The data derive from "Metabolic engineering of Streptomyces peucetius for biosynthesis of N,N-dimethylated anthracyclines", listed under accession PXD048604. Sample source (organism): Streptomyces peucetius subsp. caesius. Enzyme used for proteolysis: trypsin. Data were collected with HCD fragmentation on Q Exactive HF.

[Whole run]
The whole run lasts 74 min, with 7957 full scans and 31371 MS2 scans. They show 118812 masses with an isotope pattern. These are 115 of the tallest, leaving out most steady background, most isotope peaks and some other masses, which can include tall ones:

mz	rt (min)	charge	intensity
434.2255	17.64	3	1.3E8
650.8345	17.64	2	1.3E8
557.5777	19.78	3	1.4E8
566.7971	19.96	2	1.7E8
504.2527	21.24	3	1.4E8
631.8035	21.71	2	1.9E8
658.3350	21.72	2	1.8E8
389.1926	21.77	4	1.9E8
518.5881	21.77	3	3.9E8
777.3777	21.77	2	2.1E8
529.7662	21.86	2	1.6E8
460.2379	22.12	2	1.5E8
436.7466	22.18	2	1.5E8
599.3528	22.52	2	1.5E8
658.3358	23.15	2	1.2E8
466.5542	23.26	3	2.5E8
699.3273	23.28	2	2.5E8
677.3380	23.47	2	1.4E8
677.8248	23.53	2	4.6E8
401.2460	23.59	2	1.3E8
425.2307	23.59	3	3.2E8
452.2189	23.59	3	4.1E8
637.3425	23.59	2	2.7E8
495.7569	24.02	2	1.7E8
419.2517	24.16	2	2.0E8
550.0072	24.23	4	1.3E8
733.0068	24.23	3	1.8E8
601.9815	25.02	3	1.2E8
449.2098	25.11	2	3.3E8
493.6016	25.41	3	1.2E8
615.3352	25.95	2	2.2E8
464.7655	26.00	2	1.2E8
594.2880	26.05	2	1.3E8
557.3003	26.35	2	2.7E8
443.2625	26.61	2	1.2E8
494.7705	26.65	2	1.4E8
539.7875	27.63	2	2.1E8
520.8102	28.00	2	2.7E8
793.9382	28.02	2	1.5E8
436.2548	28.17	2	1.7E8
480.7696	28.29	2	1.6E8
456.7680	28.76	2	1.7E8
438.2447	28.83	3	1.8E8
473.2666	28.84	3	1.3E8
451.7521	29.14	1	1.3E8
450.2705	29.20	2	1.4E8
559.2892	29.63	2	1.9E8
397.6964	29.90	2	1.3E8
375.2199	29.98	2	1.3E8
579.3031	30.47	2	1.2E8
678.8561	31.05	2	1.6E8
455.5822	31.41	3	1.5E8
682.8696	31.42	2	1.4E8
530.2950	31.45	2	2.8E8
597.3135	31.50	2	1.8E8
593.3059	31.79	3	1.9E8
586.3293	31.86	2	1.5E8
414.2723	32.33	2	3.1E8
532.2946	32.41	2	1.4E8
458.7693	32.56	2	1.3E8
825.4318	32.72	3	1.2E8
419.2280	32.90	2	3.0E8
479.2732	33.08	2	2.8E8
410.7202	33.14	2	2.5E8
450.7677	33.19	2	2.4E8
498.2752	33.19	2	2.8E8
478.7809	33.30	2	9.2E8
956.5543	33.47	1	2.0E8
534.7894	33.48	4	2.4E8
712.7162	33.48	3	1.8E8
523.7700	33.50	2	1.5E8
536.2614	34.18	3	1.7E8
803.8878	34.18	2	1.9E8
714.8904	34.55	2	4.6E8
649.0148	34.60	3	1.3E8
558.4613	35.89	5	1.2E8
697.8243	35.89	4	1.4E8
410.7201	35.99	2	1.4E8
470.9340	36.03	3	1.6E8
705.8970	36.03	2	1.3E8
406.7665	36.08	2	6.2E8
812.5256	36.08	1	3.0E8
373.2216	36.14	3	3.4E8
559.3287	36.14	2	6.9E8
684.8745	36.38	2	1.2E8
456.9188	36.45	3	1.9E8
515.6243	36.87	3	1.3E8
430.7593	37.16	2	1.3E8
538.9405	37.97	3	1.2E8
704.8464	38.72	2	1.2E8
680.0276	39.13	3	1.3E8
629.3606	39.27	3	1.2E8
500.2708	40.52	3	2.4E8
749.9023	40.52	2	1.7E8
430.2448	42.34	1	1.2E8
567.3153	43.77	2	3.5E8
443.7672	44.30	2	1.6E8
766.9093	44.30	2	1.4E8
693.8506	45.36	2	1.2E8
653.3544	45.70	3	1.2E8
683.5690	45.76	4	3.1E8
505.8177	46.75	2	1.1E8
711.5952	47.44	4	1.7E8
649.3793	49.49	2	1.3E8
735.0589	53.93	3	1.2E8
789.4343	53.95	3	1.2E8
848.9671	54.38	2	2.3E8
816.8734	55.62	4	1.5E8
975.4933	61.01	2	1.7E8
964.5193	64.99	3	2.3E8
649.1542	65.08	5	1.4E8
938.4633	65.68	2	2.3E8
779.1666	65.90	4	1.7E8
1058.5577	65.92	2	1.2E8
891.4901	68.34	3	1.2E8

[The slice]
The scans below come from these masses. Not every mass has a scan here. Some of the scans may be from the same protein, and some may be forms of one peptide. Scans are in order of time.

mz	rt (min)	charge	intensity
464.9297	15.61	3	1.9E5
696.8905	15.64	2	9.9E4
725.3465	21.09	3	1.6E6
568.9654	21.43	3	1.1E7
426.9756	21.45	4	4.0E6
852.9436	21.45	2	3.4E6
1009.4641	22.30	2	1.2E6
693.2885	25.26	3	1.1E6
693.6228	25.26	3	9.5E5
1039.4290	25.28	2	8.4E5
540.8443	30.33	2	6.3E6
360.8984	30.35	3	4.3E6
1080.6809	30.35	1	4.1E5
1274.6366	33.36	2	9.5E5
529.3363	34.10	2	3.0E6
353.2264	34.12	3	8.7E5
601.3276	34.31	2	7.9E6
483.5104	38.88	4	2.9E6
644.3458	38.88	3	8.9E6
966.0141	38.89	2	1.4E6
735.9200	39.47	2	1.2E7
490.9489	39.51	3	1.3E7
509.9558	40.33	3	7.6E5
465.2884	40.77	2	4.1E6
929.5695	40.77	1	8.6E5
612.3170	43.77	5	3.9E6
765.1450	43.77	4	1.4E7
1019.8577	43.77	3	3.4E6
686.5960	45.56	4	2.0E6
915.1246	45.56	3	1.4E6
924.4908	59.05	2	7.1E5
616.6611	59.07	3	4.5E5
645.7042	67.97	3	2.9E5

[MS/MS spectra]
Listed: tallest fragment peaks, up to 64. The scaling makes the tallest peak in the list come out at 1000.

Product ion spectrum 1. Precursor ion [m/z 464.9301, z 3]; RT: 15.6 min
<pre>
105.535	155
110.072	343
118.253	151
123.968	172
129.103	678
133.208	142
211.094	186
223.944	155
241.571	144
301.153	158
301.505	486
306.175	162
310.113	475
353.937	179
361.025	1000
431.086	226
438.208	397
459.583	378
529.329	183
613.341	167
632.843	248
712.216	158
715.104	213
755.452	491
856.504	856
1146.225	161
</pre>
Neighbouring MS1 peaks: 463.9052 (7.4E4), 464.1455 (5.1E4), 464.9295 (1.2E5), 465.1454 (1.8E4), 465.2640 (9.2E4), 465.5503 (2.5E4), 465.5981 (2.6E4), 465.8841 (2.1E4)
Peptide candidates:
#1 KGDHVTGAVRQPK [0.90]
Annotation: {"imm(H)": 110.07, "y1-H2O": 129.10, "b4-NH3 2+": 211.09, "b3": 301.15, "int. GDH": 310.11, "b4": 438.21, "y12 2+": 632.84, "y7": 755.45, "y8": 856.50}

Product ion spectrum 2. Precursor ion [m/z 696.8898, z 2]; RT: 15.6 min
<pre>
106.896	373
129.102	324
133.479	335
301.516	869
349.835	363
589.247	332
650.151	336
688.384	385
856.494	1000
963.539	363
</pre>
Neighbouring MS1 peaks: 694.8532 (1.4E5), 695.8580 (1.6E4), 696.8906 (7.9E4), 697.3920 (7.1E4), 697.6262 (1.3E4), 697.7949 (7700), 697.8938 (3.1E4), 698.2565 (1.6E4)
Peptide candidates:
#1 KGDHVTGAVRQPK [0.60]
#2 something unlisted [0.40]
Annotation: {"y1-H2O": 129.10, "prec-NH3 2+": 688.38, "y8": 856.49}

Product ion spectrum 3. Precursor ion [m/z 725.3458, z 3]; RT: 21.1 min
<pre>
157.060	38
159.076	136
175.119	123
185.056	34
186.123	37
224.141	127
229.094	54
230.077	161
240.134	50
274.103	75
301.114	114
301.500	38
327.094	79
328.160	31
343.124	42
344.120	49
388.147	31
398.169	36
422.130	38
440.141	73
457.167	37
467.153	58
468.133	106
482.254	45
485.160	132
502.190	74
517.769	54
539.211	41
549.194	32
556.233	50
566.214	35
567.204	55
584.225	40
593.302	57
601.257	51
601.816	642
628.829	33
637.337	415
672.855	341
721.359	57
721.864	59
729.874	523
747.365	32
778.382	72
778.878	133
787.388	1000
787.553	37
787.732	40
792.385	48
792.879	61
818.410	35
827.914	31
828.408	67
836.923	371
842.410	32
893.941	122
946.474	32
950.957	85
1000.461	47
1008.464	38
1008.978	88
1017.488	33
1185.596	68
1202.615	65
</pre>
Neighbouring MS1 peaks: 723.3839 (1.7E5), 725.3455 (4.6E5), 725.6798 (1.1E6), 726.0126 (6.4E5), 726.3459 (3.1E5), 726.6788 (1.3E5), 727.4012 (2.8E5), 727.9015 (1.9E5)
Peptide candidates:
#1 SADNNVDNAAPAAGAASGTTSRR [0.99]
Annotation: {"b2": 159.08, "y1": 175.12, "int. NN": 229.09, "int. DN": 230.08, "int. AAP": 240.13, "b3": 274.10, "int. ADN": 301.11, "int. NNV": 328.16, "int. DNN": 344.12, "b4": 388.15, "y10 2+": 482.25, "b5-NH3": 485.16, "b5": 502.19, "y11 2+": 517.77, "b6-NH3": 584.23, "y13-NH3 2+": 593.30, "b6": 601.26, "y13 2+": 601.82, "y14-NH3 2+": 628.83, "y14 2+": 637.34, "y15 2+": 672.86, "y16-NH3 2+": 721.36, "y16-NH3 2+ iso1": 721.86, "y16 2+": 729.87, "y7-NH3": 747.37, "y17-H2O 2+": 778.38, "y17-NH3 2+": 778.88, "y17 2+": 787.39, "y8-NH3": 818.41, "y18-H2O 2+": 827.91, "y18-NH3 2+": 828.41, "y18 2+": 836.92, "y19 2+": 893.94, "y10-NH3": 946.47, "y20 2+": 950.96, "b22 2+": 1000.46, "y21 2+": 1008.46, "y13-NH3": 1185.60, "y13": 1202.62}

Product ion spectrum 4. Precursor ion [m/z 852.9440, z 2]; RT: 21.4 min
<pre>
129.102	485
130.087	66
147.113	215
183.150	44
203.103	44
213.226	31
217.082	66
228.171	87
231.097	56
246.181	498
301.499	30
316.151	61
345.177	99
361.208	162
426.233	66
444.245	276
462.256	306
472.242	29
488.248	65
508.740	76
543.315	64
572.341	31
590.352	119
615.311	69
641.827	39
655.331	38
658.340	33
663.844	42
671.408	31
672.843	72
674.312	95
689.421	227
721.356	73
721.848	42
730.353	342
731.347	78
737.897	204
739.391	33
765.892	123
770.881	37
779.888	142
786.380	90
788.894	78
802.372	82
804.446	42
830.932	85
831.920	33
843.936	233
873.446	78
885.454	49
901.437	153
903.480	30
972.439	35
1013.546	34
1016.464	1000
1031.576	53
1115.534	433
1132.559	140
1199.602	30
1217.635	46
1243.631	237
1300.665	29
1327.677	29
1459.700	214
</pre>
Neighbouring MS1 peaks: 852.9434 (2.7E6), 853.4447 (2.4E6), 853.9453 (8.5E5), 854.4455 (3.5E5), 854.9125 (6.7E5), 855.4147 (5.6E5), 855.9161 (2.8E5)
Peptide candidates:
#1 TEARGDTAVDVKTDVK [0.99]
Annotation: {"y1-H2O": 129.10, "y1-NH3": 130.09, "y1": 147.11, "a2": 203.10, "int. DT": 217.08, "y2-H2O": 228.17, "b2": 231.10, "y2": 246.18, "int. TDV": 316.15, "int. KTD": 345.18, "y3": 361.21, "y4-H2O": 444.25, "y4": 462.26, "b10 2+": 508.74, "y5-H2O": 572.34, "y5": 590.35, "y6-H2O": 671.41, "b13 2+": 672.84, "y6": 689.42, "b14-H2O 2+": 721.36, "b14-NH3 2+": 721.85, "b14 2+": 730.35, "y14 2+": 737.90, "b15-H2O 2+": 770.88, "b15 2+": 779.89, "b8": 802.37, "y7": 804.45, "prec-H2O 2+": 843.94, "a9": 873.45, "b9": 901.44, "b10": 1016.46, "b11": 1115.53, "b12": 1243.63, "b14": 1459.70}

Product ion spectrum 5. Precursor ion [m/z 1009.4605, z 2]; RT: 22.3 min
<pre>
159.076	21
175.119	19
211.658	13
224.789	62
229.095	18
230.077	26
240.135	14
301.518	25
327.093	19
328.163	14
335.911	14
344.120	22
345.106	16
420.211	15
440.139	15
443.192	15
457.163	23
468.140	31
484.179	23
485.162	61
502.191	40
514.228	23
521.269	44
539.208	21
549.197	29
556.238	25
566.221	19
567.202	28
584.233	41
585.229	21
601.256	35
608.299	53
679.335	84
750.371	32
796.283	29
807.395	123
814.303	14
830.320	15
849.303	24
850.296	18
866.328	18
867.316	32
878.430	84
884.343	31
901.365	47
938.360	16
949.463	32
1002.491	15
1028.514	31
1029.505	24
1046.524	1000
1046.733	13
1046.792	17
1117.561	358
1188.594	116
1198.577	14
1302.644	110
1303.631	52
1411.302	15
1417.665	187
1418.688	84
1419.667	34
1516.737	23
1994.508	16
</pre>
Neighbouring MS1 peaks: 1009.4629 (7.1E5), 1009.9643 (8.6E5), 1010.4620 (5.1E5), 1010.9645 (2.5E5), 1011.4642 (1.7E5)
Compared with scan 3, the neutral mass is about 156.11 Da lighter. The peaks in common include that scan's b2, b5, b6 and y1. Shifted by that mass: scan 3's y13 to 1046.52 (y12 here).
Peptide candidates:
#1 SADNNVDNAAPAAGAASGTTSR [0.99]
Annotation: {"b2": 159.08, "y1": 175.12, "int. NN": 229.10, "int. DN": 230.08, "int. AAP": 240.14, "int. NNV": 328.16, "int. DNN": 344.12, "int. DNNV": 443.19, "b5-H2O": 484.18, "b5-NH3": 485.16, "b5": 502.19, "y5": 521.27, "b6-NH3": 584.23, "b6": 601.26, "y6": 608.30, "y7": 679.34, "y8": 750.37, "y9": 807.40, "b8": 830.32, "y10": 878.43, "b9-NH3": 884.34, "b9": 901.37, "y11": 949.46, "y12-H2O": 1028.51, "y12-NH3": 1029.51, "y12": 1046.52, "y13": 1117.56, "y14": 1188.59, "y15": 1302.64, "y16": 1417.67, "y17": 1516.74}

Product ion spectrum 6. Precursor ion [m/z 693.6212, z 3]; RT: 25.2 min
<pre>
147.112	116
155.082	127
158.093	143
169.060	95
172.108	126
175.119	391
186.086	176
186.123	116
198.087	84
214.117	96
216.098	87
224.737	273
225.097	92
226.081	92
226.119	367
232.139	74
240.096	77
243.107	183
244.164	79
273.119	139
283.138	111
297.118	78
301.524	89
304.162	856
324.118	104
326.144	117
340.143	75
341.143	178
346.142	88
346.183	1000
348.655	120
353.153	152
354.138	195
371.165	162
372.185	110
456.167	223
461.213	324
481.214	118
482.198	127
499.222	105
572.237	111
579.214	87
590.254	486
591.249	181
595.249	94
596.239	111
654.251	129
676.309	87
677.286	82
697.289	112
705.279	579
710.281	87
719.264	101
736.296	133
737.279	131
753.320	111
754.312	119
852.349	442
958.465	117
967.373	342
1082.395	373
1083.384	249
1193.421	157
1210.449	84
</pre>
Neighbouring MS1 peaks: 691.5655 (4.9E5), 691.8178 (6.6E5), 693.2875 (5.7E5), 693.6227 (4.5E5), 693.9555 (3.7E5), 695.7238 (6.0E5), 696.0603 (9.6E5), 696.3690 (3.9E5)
Peptide candidates:
#1 QGGQQNTGPQDDFDEDGGGR selected as M+1 [0.99]
Annotation: {"int. GP": 155.08, "a2": 158.09, "b2-NH3": 169.06, "y1": 175.12, "b2": 186.09, "int. NT-H2O": 198.09, "int. NT": 216.10, "b3-H2O": 225.10, "b3-NH3": 226.08, "int. PQ": 226.12, "y2": 232.14, "b3": 243.11, "int. NTG": 273.12, "int. GPQ": 283.14, "int. PQD": 341.14, "y4": 346.18, "b4-H2O": 353.15, "b4-NH3": 354.14, "b4": 371.17, "int. PQDD": 456.17, "y5": 461.21, "b5-H2O": 481.21, "b5-NH3": 482.20, "b5": 499.22, "y6-H2O": 572.24, "y6": 590.25, "b6-H2O": 595.25, "b6-NH3": 596.24, "y12 2+": 654.25, "b7-NH3": 697.29, "y7": 705.28, "b8-H2O": 753.32, "b8-NH3": 754.31, "y8": 852.35, "y9": 967.37, "y10": 1082.40, "y11-NH3": 1193.42, "y11": 1210.45}

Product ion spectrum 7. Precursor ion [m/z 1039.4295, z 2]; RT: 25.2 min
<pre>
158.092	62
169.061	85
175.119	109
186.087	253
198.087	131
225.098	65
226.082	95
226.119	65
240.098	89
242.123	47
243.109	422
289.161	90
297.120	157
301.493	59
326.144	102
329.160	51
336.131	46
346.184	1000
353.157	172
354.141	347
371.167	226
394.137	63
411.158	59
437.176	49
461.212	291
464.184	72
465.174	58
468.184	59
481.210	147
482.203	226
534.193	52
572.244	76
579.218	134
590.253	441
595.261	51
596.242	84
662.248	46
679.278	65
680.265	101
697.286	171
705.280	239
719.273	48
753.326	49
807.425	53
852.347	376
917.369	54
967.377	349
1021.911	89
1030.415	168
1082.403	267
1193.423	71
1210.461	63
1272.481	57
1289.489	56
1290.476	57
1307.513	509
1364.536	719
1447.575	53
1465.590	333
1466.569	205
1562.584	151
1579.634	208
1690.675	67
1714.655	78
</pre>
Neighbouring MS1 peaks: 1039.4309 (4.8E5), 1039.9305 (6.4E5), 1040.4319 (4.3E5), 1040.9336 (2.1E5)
Peptide candidates:
#1 QGGQQNTGPQDDFDEDGGGR [0.99]
Annotation: {"a2": 158.09, "b2-NH3": 169.06, "y1": 175.12, "b2": 186.09, "b3-H2O": 225.10, "b3-NH3": 226.08, "int. PQ": 226.12, "b3": 243.11, "y3": 289.16, "y4-NH3": 329.16, "y4": 346.18, "b4-H2O": 353.16, "b4-NH3": 354.14, "b4": 371.17, "y5": 461.21, "b5-NH3": 482.20, "y6-H2O": 572.24, "y6": 590.25, "b6-H2O": 595.26, "b6-NH3": 596.24, "b7-NH3": 697.29, "y7": 705.28, "b8-H2O": 753.33, "y8": 852.35, "y9": 967.38, "prec-H2O 2+": 1030.42, "y10": 1082.40, "y11": 1210.46, "y12-NH3": 1290.48, "y12": 1307.51, "y13": 1364.54, "y14-H2O": 1447.58, "y14": 1465.59, "y15": 1579.63, "b16-H2O": 1714.66}

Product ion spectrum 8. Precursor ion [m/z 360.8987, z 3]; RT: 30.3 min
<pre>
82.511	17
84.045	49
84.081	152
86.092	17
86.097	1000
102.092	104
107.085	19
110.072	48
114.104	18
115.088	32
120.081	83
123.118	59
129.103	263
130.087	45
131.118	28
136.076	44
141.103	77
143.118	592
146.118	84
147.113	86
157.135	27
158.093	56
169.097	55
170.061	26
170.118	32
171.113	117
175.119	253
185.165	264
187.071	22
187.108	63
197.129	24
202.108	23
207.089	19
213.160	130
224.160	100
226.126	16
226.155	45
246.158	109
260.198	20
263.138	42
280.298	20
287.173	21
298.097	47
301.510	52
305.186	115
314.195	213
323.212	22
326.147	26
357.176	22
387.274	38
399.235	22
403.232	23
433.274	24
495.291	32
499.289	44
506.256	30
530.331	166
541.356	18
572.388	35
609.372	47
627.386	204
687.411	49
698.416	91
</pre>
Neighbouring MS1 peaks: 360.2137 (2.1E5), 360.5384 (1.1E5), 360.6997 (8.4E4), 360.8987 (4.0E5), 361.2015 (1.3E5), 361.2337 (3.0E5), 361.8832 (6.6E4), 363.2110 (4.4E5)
Peptide candidates:
#1 GLIVAPPKTGK [0.99]
Annotation: {"imm(K-NH3)": 84.08, "imm(L/I)": 86.10, "y1-H2O": 129.10, "y1-NH3": 130.09, "int. AP-CO": 141.10, "a2": 143.12, "y1": 147.11, "int. AP": 169.10, "b2": 171.11, "int. IV-CO": 185.17, "y2-NH3": 187.11, "int. IV": 213.16, "int. PK": 226.16, "y3-H2O": 287.17, "y3": 305.19, "y6 2+": 314.20, "y4": 433.27, "y5": 530.33, "y6-H2O": 609.37, "y6": 627.39, "y7": 698.42}

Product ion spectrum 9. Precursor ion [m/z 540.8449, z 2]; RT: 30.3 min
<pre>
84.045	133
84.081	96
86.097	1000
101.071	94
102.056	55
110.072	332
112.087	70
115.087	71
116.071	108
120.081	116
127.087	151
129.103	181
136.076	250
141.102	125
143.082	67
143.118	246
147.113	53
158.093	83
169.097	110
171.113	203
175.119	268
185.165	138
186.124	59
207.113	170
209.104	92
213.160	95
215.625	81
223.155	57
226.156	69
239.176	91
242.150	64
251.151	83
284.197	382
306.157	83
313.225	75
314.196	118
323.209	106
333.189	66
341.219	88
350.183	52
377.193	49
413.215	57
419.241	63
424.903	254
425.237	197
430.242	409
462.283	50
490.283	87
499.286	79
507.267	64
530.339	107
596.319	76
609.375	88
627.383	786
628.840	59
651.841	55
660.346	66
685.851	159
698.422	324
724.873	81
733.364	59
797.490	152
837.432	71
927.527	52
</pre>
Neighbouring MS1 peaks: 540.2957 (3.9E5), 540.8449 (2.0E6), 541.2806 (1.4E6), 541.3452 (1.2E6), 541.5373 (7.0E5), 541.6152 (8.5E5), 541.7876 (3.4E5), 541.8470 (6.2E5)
Same neutral mass as scan 8, at another charge and at about the same time. Recurring here: that scan's b2, y1, y6, y6 2+ and y7.
Peptide candidates:
#1 GLIVAPPKTGK [0.99]
Annotation: {"imm(K-NH3)": 84.08, "imm(L/I)": 86.10, "y1-H2O": 129.10, "a2": 143.12, "y1": 147.11, "b2": 171.11, "y2-H2O": 186.12, "b3": 284.20, "y6 2+": 314.20, "int. PPK": 323.21, "y6-H2O": 609.38, "y6": 627.38, "y7": 698.42, "y8": 797.49}

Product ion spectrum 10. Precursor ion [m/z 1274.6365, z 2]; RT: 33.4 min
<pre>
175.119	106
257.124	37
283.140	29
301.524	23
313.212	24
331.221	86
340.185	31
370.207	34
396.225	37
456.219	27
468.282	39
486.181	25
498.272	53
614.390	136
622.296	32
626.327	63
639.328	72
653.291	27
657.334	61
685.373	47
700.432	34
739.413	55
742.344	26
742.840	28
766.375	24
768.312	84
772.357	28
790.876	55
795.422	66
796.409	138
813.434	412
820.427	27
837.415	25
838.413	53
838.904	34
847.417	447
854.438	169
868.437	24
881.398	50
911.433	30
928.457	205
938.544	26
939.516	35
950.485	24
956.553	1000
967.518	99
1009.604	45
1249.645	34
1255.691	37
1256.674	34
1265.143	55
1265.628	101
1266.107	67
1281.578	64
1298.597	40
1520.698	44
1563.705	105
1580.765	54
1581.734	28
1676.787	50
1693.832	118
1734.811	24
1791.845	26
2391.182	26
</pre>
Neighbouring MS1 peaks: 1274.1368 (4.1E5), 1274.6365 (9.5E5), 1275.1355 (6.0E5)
Peptide candidates:
#1 AVAQQQIDIPGQPASDDQPAGERR selected as M+1 [0.99]
Annotation: {"y1": 175.12, "int. QQ": 257.12, "int. PGQ": 283.14, "y2-H2O": 313.21, "y2": 331.22, "b4": 370.21, "int. IPGQ": 396.23, "int. AQQQ": 456.22, "int. PASDD": 486.18, "b5": 498.27, "b6": 626.33, "y6": 685.37, "b7": 739.41, "y14 2+": 742.34, "y14 2+ iso1": 742.84, "y15 2+": 790.88, "y7-H2O": 795.42, "y7-NH3": 796.41, "y7": 813.43, "b8-NH3": 837.42, "y16-H2O 2+": 838.41, "y16-NH3 2+": 838.90, "y16 2+": 847.42, "b8": 854.44, "y8-NH3": 911.43, "y8": 928.46, "b9-NH3": 950.49, "b9": 967.52, "b12": 1249.65, "prec-H2O 2+": 1265.14, "prec-NH3 2+": 1265.63, "y12-NH3": 1281.58, "y12": 1298.60, "y15-NH3": 1563.71, "y15": 1580.77, "y16-NH3": 1676.79, "y16": 1693.83, "b17": 1734.81, "y17-NH3": 1791.85}

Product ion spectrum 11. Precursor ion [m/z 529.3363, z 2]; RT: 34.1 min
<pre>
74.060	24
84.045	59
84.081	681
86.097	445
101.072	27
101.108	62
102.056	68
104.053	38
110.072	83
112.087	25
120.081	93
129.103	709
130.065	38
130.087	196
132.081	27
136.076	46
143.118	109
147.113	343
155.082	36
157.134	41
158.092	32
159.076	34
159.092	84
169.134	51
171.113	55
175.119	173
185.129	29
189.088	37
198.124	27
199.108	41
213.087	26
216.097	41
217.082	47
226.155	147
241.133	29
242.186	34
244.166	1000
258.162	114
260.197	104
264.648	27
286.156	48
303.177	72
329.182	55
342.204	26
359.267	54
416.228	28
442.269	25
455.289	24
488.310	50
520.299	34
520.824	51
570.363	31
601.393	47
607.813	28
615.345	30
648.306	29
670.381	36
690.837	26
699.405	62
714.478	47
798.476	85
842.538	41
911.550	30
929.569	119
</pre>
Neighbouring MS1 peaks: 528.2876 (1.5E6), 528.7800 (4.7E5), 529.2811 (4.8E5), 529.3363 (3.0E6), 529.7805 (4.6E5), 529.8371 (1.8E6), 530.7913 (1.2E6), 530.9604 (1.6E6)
Peptide candidates:
#1 KSQLIEVIK [0.99]
Annotation: {"imm(E-H2O)": 84.05, "imm(K-NH3)": 84.08, "imm(L/I)": 86.10, "imm(Q)": 101.07, "a1": 101.11, "imm(E)": 102.06, "y1-H2O": 129.10, "y1-NH3": 130.09, "y1": 147.11, "b2-H2O": 198.12, "b2-NH3": 199.11, "y2-H2O": 242.19, "y2": 260.20, "int. SQL": 329.18, "int. IEV": 342.20, "y3": 359.27, "int. SQLI": 442.27, "int. LIEV": 455.29, "y4": 488.31, "prec-NH3 2+": 520.82, "b5": 570.36, "y5": 601.39, "b6": 699.41, "y6": 714.48, "b7": 798.48, "y7": 842.54, "b8": 911.55, "y8": 929.57}

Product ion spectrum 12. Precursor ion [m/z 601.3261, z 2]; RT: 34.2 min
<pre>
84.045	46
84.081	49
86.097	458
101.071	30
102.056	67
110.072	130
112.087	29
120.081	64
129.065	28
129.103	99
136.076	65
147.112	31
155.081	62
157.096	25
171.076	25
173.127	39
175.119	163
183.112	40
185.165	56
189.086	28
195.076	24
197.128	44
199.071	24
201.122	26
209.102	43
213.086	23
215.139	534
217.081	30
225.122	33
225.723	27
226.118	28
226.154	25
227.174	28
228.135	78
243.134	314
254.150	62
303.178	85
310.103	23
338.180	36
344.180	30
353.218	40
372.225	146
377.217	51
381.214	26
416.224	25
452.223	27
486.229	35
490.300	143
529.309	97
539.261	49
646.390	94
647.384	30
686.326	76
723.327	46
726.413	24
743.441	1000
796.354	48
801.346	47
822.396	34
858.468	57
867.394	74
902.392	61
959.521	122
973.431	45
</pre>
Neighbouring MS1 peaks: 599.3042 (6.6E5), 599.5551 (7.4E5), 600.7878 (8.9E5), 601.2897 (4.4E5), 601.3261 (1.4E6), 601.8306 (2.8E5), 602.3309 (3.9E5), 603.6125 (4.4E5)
Peptide candidates:
#1 LETDPGVLTTR [0.99]
Annotation: {"imm(E-H2O)": 84.05, "imm(L/I)": 86.10, "imm(E)": 102.06, "imm(R-NH3)": 112.09, "int. GV-CO": 129.10, "int. PG": 155.08, "int. GV": 157.10, "y1": 175.12, "int. TD-CO": 189.09, "int. TD-H2O": 199.07, "int. DP": 213.09, "a2": 215.14, "int. TD": 217.08, "b2-H2O": 225.12, "b2": 243.13, "int. PGV": 254.15, "b3": 344.18, "y7 2+": 372.23, "y3": 377.22, "y4": 490.30, "y6": 646.39, "y7-NH3": 726.41, "y7": 743.44, "y8": 858.47, "y9": 959.52}

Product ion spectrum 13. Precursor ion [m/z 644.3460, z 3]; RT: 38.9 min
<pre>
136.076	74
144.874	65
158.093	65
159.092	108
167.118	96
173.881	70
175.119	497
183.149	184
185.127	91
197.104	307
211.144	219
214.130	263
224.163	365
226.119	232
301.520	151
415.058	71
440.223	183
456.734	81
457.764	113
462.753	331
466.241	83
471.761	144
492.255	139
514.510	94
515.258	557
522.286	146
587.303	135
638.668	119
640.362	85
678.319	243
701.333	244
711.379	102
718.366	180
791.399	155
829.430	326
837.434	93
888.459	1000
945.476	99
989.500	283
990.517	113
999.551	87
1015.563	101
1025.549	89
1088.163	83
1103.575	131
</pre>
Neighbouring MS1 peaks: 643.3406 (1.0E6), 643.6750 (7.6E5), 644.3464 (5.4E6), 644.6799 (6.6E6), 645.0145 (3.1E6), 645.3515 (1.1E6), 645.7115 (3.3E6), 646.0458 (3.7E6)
Peptide candidates:
#1 GRPEFNKLTPLYPQDR [0.99]
Annotation: {"imm(Y)": 136.08, "y1-NH3": 158.09, "y1": 175.12, "int. PL-CO": 183.15, "b2-NH3": 197.10, "int. PL": 211.14, "b2": 214.13, "int. PQ": 226.12, "b4": 440.22, "b8-H2O 2+": 462.75, "b8 2+": 471.76, "y4": 515.26, "b9 2+": 522.29, "b5": 587.30, "prec-NH3 3+": 638.67, "y5": 678.32, "b6": 701.33, "y6": 791.40, "b7": 829.43, "y7": 888.46, "y8": 989.50, "b9-H2O": 1025.55}

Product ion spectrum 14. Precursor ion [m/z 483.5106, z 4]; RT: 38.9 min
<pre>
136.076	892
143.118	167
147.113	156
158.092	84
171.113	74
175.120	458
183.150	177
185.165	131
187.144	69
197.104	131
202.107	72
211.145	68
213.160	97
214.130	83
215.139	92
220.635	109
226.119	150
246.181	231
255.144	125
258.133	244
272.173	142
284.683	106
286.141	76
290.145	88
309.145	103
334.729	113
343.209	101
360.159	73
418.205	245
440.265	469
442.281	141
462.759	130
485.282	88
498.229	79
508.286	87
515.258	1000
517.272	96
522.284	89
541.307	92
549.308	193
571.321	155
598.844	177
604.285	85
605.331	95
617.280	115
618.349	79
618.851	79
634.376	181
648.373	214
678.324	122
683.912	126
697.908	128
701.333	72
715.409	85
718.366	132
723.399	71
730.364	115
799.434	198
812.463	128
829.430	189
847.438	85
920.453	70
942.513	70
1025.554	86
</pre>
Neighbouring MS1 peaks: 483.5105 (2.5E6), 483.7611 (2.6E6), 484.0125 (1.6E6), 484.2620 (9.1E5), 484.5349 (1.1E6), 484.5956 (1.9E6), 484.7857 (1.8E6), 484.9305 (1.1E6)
Same neutral mass as scan 13, at another charge and at about the same time. The peaks in common include that scan's b2, b6, b7, b9 2+, y1, y4 and y5.
Peptide candidates:
#1 GRPEFNKLTPLYPQDR [0.99]
Annotation: {"imm(Y)": 136.08, "y1-NH3": 158.09, "y1": 175.12, "int. PL-CO": 183.15, "int. LT-CO": 187.14, "b2-NH3": 197.10, "int. PL": 211.15, "b2": 214.13, "int. LT": 215.14, "int. PQ": 226.12, "y4 2+": 258.13, "y2": 290.15, "y3": 418.21, "b8-H2O 2+": 462.76, "y4-NH3": 498.23, "y4": 515.26, "b9 2+": 522.28, "b11-H2O 2+": 618.35, "b11-NH3 2+": 618.85, "y5": 678.32, "b6": 701.33, "b7": 829.43, "b8": 942.51, "b9-H2O": 1025.55}

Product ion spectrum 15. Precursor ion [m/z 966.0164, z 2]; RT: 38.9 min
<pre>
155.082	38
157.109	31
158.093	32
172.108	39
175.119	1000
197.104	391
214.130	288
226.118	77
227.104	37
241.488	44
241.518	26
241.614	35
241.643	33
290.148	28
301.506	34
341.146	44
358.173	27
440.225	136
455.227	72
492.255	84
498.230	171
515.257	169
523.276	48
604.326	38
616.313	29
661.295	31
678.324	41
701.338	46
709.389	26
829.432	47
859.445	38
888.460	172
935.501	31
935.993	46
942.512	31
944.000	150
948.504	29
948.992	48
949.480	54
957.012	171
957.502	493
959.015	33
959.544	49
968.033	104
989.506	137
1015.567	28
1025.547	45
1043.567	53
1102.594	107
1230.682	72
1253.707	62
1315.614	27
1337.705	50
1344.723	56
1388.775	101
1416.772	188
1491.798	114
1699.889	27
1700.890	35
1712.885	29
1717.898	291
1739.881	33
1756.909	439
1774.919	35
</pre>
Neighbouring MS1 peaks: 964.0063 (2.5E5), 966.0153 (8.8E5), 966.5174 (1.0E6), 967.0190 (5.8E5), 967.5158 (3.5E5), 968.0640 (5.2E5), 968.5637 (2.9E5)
The same neutral mass as scan 13, at another charge and at about the same time. Recurring here: that scan's b4, b6, b7, y1, y4, y5, y7 and y8.
Peptide candidates:
#1 GRPEFNKLTPLYPQDR [0.99]
Annotation: {"y1-H2O": 157.11, "y1-NH3": 158.09, "y1": 175.12, "b2-NH3": 197.10, "b2": 214.13, "int. PQ": 226.12, "int. PE": 227.10, "y2": 290.15, "int. PQD": 341.15, "b4": 440.23, "y4-NH3": 498.23, "y4": 515.26, "int. PEFNK": 616.31, "y5-NH3": 661.30, "y5": 678.32, "b6": 701.34, "b7": 829.43, "y14 2+": 859.45, "y7": 888.46, "b8": 942.51, "prec-H2O 2+": 957.01, "prec-NH3 2+": 957.50, "y8": 989.51, "a9": 1015.57, "b9-H2O": 1025.55, "b9": 1043.57, "y9": 1102.59, "y10": 1230.68, "b11": 1253.71, "y11": 1344.72, "a12": 1388.78, "b12": 1416.77, "y12": 1491.80, "y14-H2O": 1699.89, "y14-NH3": 1700.89, "y14": 1717.90, "b15-NH3": 1739.88, "b15": 1756.91}

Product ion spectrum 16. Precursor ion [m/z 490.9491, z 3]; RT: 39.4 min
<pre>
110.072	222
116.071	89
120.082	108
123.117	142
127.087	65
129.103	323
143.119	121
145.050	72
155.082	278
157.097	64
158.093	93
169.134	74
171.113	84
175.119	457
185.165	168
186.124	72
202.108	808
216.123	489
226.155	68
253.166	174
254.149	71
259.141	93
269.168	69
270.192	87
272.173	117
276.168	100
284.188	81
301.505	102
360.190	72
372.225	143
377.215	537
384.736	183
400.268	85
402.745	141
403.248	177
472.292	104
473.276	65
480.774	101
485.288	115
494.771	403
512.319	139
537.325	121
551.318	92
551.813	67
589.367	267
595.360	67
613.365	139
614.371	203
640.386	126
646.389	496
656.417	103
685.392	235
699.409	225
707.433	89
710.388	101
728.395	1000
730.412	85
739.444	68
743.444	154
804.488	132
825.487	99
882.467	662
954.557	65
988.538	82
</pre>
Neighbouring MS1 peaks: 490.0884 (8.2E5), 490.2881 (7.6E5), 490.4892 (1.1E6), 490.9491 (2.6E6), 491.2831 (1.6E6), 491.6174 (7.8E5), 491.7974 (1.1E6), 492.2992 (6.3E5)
Against scan 12, the neutral mass is about 269.19 Da heavier. The peaks in common include that scan's y1, y3, y6, y7 and y7 2+. Shifted by that mass: that scan's b2 to 512.32 (b4 here), b3 to 613.37 (b5 here).
Peptide candidates:
#1 LRLETDPGVLTTR [0.99]
Annotation: {"b2-NH3 2+": 127.09, "int. GV-CO": 129.10, "int. PG": 155.08, "int. GV": 157.10, "y1-NH3": 158.09, "y1": 175.12, "b2-NH3": 253.17, "int. PGV": 254.15, "y2-NH3": 259.14, "b2": 270.19, "y2": 276.17, "y3-NH3": 360.19, "y7 2+": 372.23, "y3": 377.22, "y4-H2O": 472.29, "y4-NH3": 473.28, "b4": 512.32, "y5": 589.37, "b5-H2O": 595.36, "b5": 613.37, "y6": 646.39, "b6-H2O": 710.39, "b6": 728.40, "y7": 743.44, "b8": 882.47}

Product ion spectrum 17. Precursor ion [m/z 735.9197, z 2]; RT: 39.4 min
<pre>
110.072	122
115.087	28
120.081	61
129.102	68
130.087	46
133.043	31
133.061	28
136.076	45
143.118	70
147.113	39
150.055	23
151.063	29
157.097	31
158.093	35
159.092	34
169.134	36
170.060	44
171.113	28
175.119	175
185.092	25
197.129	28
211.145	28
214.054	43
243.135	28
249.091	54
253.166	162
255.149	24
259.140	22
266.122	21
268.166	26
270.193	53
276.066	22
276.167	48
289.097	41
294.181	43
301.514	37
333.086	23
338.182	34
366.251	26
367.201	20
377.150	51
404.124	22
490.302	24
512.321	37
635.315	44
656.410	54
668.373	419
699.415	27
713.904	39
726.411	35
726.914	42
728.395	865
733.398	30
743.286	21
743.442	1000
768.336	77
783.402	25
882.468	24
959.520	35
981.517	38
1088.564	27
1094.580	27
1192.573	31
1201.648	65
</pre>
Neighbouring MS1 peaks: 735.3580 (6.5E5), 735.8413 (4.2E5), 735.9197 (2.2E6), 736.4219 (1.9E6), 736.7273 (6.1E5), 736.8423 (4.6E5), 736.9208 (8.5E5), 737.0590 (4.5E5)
Same neutral mass as scan 16, in a different charge state and at about the same time. Shared peaks include scan 16's b2, b4, b6, b8, y1, y2 and y7.
Peptide candidates:
#1 LRLETDPGVLTTR [0.99]
Annotation: {"int. GV-CO": 129.10, "int. GV": 157.10, "y1-NH3": 158.09, "y1": 175.12, "int. LE": 243.14, "b2-NH3": 253.17, "y2-NH3": 259.14, "b2": 270.19, "y2": 276.17, "b3-NH3": 366.25, "y4": 490.30, "b4": 512.32, "y7-NH3": 726.41, "prec-H2O 2+": 726.91, "b6": 728.40, "y7": 743.44, "b8": 882.47, "y9": 959.52, "y10": 1088.56, "y11": 1201.65}

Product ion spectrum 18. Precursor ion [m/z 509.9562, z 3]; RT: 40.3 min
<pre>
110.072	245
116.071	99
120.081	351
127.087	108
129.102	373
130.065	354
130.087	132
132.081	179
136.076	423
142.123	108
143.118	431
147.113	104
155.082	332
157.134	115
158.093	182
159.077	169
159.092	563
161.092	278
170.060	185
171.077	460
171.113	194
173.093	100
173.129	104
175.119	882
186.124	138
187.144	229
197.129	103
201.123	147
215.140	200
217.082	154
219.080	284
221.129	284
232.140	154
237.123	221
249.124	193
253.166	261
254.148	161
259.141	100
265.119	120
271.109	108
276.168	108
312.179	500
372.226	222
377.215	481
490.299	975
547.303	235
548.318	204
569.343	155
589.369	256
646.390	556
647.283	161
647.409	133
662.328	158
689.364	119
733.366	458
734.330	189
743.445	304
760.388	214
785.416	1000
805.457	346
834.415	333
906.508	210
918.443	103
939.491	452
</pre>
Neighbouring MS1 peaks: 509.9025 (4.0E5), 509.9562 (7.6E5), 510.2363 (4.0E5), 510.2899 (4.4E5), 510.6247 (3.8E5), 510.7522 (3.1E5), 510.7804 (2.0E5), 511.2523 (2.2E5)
Peptide candidates:
#1 (cam)-LRLETDPGVLTTR [0.45]
#2 LRLE(cam)TDPGVLTTR [0.30]
#3 something unlisted [0.25]
Localization is not certain.
Annotation (first sequence): {"a1": 143.12, "y1-NH3": 158.09, "b1": 171.11, "y1": 175.12, "y2-NH3": 259.14, "y2": 276.17, "y7 2+": 372.23, "y3": 377.22, "y4": 490.30, "b4": 569.34, "y5": 589.37, "y6": 646.39, "y7": 743.45, "b6": 785.42, "b8": 939.49}

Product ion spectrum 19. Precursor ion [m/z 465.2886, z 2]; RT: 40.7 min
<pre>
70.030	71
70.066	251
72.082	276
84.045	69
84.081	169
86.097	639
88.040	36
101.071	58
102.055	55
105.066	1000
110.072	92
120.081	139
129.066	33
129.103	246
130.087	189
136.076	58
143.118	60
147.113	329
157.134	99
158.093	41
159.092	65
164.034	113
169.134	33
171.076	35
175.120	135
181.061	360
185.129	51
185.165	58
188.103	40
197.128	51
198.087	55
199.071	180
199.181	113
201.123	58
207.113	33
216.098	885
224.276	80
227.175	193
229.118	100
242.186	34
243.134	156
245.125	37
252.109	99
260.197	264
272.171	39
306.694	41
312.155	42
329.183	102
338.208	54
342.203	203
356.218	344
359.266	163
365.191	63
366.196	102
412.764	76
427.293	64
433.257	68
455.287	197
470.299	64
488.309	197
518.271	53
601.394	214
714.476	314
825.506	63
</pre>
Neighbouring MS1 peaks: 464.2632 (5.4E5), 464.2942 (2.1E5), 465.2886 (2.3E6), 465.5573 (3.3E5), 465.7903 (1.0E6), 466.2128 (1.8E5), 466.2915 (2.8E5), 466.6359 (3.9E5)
Against scan 11, the neutral mass is about 128.10 Da lighter. Recurring here: that scan's y1, y2, y3, y4, y5 and y6.
Peptide candidates:
#1 SQLIEVIK [0.99]
Annotation: {"imm(V)": 72.08, "imm(E-H2O)": 84.05, "imm(K-NH3)": 84.08, "imm(L/I)": 86.10, "imm(Q)": 101.07, "imm(E)": 102.06, "y1-H2O": 129.10, "y1-NH3": 130.09, "y1": 147.11, "a2": 188.10, "b2-H2O": 198.09, "b2-NH3": 199.07, "int. LI-CO": 199.18, "int. EV-CO": 201.12, "b2": 216.10, "int. LI": 227.18, "int. EV": 229.12, "y2-H2O": 242.19, "int. IE": 243.13, "y2": 260.20, "b3-NH3": 312.16, "b3": 329.18, "int. LIE-H2O": 338.21, "int. IEV": 342.20, "int. LIE": 356.22, "y3": 359.27, "y7-H2O 2+": 412.76, "int. LIEV": 455.29, "y4-H2O": 470.30, "y4": 488.31, "y5": 601.39, "y6": 714.48, "y7-NH3": 825.51}

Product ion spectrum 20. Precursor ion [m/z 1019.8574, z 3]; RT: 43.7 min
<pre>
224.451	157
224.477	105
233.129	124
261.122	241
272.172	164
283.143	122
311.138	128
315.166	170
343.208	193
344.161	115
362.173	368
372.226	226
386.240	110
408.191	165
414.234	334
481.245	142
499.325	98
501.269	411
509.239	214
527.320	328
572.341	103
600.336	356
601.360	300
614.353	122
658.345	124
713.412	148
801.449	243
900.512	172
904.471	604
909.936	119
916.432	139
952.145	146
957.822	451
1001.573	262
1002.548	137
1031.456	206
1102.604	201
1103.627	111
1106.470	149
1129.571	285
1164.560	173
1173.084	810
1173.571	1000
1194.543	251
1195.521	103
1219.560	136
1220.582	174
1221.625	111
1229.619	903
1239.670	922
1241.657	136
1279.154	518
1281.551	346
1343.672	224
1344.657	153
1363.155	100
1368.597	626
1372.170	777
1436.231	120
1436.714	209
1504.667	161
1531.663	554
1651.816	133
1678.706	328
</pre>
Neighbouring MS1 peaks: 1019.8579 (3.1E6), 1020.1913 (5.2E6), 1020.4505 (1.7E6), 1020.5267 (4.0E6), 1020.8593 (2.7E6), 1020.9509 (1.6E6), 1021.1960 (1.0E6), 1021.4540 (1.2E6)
Peptide candidates:
#1 SVKGEVISSTFDRPAEDHTTVAELAIER [0.99]
Annotation: {"int. KGE": 315.17, "b4": 372.23, "int. VKGE": 414.23, "b5": 501.27, "a6": 572.34, "b6": 600.34, "y5": 601.36, "b7": 713.41, "y7": 801.45, "y8": 900.51, "y16 2+": 904.47, "b17 2+": 909.94, "y26 3+": 957.82, "y9": 1001.57, "y10": 1102.60, "y20 2+": 1129.57, "b22 2+": 1164.56, "y21 2+": 1173.08, "b23-NH3 2+": 1220.58, "y22 2+": 1229.62, "y11": 1239.67, "y23 2+": 1279.15, "y24 2+": 1343.67, "y25-H2O 2+": 1363.16, "y25 2+": 1372.17, "y26 2+": 1436.23, "y15": 1651.82}
Looks chimeric with: TPYFYSSYDEESEVAPR (2+, m/z 1020.45): y2 272.17, y3 343.21, b3 362.17, b4 509.24, y12 1368.60, y13 1531.66

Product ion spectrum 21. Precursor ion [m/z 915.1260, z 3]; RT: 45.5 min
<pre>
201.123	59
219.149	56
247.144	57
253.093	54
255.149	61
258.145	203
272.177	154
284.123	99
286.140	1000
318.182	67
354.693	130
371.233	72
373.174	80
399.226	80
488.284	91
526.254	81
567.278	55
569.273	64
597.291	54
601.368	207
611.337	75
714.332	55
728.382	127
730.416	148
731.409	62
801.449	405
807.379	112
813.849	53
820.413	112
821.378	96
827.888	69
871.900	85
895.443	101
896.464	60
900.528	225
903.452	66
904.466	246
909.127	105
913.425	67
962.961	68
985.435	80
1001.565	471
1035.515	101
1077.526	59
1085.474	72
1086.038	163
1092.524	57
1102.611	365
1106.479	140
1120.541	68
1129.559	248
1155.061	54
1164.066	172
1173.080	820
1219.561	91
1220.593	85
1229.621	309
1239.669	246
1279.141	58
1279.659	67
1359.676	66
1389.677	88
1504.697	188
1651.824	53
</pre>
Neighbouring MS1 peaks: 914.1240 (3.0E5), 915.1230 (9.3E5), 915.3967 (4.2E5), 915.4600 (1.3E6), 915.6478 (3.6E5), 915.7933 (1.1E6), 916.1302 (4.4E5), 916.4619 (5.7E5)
Compared with scan 20, this peptide measures about 314.19 Da lighter. Recurring here: scan 20's y10, y11, y15, y16 2+, y20 2+, y21 2+, y22 2+ and y23 2+. Shifted by that mass: scan 20's b6 to 286.14 (b3 here), b7 to 399.23 (b4 here).
Peptide candidates:
#1 GEVISSTFDRPAEDHTTVAELAIER [0.99]
Annotation: {"int. IS": 201.12, "int. DH": 253.09, "a3": 258.15, "b3": 286.14, "b4": 399.23, "y4": 488.28, "y5": 601.37, "y11-H2O 2+": 611.34, "y6": 730.42, "y7": 801.45, "b15 2+": 821.38, "b16 2+": 871.90, "y8": 900.53, "y16 2+": 904.47, "prec-H2O 3+": 909.13, "b17-H2O 2+": 913.43, "b18-H2O 2+": 962.96, "y9": 1001.57, "y18 2+": 1035.52, "y19-NH3 2+": 1077.53, "y19 2+": 1086.04, "b10": 1092.52, "y10": 1102.61, "y20-H2O 2+": 1120.54, "y20 2+": 1129.56, "b22-H2O 2+": 1155.06, "b22 2+": 1164.07, "y21 2+": 1173.08, "b23 2+": 1220.59, "y22 2+": 1229.62, "y11": 1239.67, "y23 2+": 1279.14, "b13": 1389.68, "b14": 1504.70, "y15": 1651.82}

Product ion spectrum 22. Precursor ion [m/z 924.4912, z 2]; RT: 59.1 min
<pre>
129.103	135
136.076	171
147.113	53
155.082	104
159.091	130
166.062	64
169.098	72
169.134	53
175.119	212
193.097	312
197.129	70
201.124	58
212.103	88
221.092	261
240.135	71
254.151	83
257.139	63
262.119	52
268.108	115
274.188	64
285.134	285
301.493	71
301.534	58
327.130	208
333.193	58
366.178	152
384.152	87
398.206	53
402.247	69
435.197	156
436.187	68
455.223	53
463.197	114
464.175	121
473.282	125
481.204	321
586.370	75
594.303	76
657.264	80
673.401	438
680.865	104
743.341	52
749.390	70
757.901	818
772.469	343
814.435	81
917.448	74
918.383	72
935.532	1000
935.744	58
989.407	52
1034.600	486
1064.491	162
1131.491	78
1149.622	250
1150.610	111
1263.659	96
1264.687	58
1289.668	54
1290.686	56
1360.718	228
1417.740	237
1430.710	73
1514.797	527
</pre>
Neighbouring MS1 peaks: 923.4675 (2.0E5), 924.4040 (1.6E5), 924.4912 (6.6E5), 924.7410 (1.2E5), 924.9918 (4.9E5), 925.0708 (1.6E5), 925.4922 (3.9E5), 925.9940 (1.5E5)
Peptide candidates:
#1 GYLPGPNDVYVSLAQVR [0.99]
Annotation: {"imm(Y)": 136.08, "int. PG": 155.08, "y1": 175.12, "a2": 193.10, "int. SL": 201.12, "int. PN": 212.10, "b2": 221.09, "y2": 274.19, "int. PND": 327.13, "int. PGPN": 366.18, "int. GPND": 384.15, "y3": 402.25, "y4": 473.28, "int. PGPND": 481.20, "y5": 586.37, "y6": 673.40, "y12 2+": 680.87, "y14-NH3 2+": 749.39, "y14 2+": 757.90, "y7": 772.47, "y8": 935.53, "y9": 1034.60, "y10": 1149.62, "y11": 1263.66, "y12": 1360.72, "y13": 1417.74, "y14": 1514.80}

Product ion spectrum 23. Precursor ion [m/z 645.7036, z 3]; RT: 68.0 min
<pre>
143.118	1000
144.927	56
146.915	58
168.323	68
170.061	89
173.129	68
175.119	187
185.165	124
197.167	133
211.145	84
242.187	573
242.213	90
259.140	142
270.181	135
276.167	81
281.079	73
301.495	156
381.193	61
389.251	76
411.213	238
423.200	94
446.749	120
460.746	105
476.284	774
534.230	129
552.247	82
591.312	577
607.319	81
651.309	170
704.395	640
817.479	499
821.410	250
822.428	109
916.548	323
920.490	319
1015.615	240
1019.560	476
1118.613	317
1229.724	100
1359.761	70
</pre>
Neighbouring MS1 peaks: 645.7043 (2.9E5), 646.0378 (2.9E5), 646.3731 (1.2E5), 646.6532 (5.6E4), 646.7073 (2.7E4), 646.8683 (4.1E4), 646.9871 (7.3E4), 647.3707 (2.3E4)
Peptide candidates:
#1 (cam)-LVELGHDVVVLLDSITR [0.60]
#2 something unlisted [0.40]
Annotation: {"a1": 143.12, "y1": 175.12, "a2": 242.19, "y2-NH3": 259.14, "b2": 270.18, "y2": 276.17, "y3": 389.25, "b7 2+": 411.21, "int. LGHD": 423.20, "b8 2+": 460.75, "y4": 476.28, "y5": 591.31, "y6": 704.40, "y7": 817.48, "b7": 821.41, "y8": 916.55, "b8": 920.49, "y9": 1015.62, "b9": 1019.56, "b10": 1118.61, "y11": 1229.72}

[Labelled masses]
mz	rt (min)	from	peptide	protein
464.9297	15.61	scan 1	KGDHVTGAVRQPK	rho
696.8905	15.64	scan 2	KGDHVTGAVRQPK (uncertain)	rho, if the peptide is right
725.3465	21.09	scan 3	SADNNVDNAAPAAGAASGTTSRR	rho
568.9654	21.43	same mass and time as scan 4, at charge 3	TEARGDTAVDVKTDVK	rho
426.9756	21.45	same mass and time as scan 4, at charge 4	TEARGDTAVDVKTDVK	rho
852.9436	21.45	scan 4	TEARGDTAVDVKTDVK	rho
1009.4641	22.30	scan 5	SADNNVDNAAPAAGAASGTTSR	rho
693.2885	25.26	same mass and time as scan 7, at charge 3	QGGQQNTGPQDDFDEDGGGR	rho
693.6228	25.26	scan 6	QGGQQNTGPQDDFDEDGGGR selected as M+1	rho
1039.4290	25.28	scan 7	QGGQQNTGPQDDFDEDGGGR	rho
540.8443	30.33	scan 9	GLIVAPPKTGK	rho
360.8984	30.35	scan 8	GLIVAPPKTGK	rho
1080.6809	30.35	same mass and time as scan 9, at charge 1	GLIVAPPKTGK	rho
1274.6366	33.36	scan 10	AVAQQQIDIPGQPASDDQPAGERR selected as M+1	rho
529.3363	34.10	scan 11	KSQLIEVIK	rho
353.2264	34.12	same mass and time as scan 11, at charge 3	KSQLIEVIK	rho
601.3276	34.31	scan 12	LETDPGVLTTR	rho
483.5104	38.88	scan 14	GRPEFNKLTPLYPQDR	rho
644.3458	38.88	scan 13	GRPEFNKLTPLYPQDR	rho
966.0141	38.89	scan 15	GRPEFNKLTPLYPQDR	rho
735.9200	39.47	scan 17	LRLETDPGVLTTR	rho
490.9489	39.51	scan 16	LRLETDPGVLTTR	rho
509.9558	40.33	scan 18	(cam)-LRLETDPGVLTTR (only a guess)	rho, if the peptide is right
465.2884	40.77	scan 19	SQLIEVIK	rho
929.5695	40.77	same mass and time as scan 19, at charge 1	SQLIEVIK	rho
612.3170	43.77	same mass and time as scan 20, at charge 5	SVKGEVISSTFDRPAEDHTTVAELAIER	rho
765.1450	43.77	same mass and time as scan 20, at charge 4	SVKGEVISSTFDRPAEDHTTVAELAIER	rho
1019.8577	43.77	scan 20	SVKGEVISSTFDRPAEDHTTVAELAIER	rho
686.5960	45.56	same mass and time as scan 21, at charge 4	GEVISSTFDRPAEDHTTVAELAIER	rho
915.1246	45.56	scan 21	GEVISSTFDRPAEDHTTVAELAIER	rho
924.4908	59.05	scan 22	GYLPGPNDVYVSLAQVR	rho
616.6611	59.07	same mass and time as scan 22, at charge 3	GYLPGPNDVYVSLAQVR	rho
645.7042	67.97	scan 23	(cam)-LVELGHDVVVLLDSITR (uncertain)	rho, if the peptide is right

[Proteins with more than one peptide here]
- Scans 1, 3, 4, 5, 6, 7, 8, 9, 10, 11, 12, 13, 14, 15, 16, 17, 19, 20, 21 and 22: 15 peptides of Transcription termination factor Rho (rho, A0ABY6IBZ3). These scans cover residues 11-33, 65-73, 133-156, 171-186, 258-277, 329-345, 351-363, 390-418, 432-442 and 480-507 of its 686 residues. Scans 2, 18 and 23 may belong here too.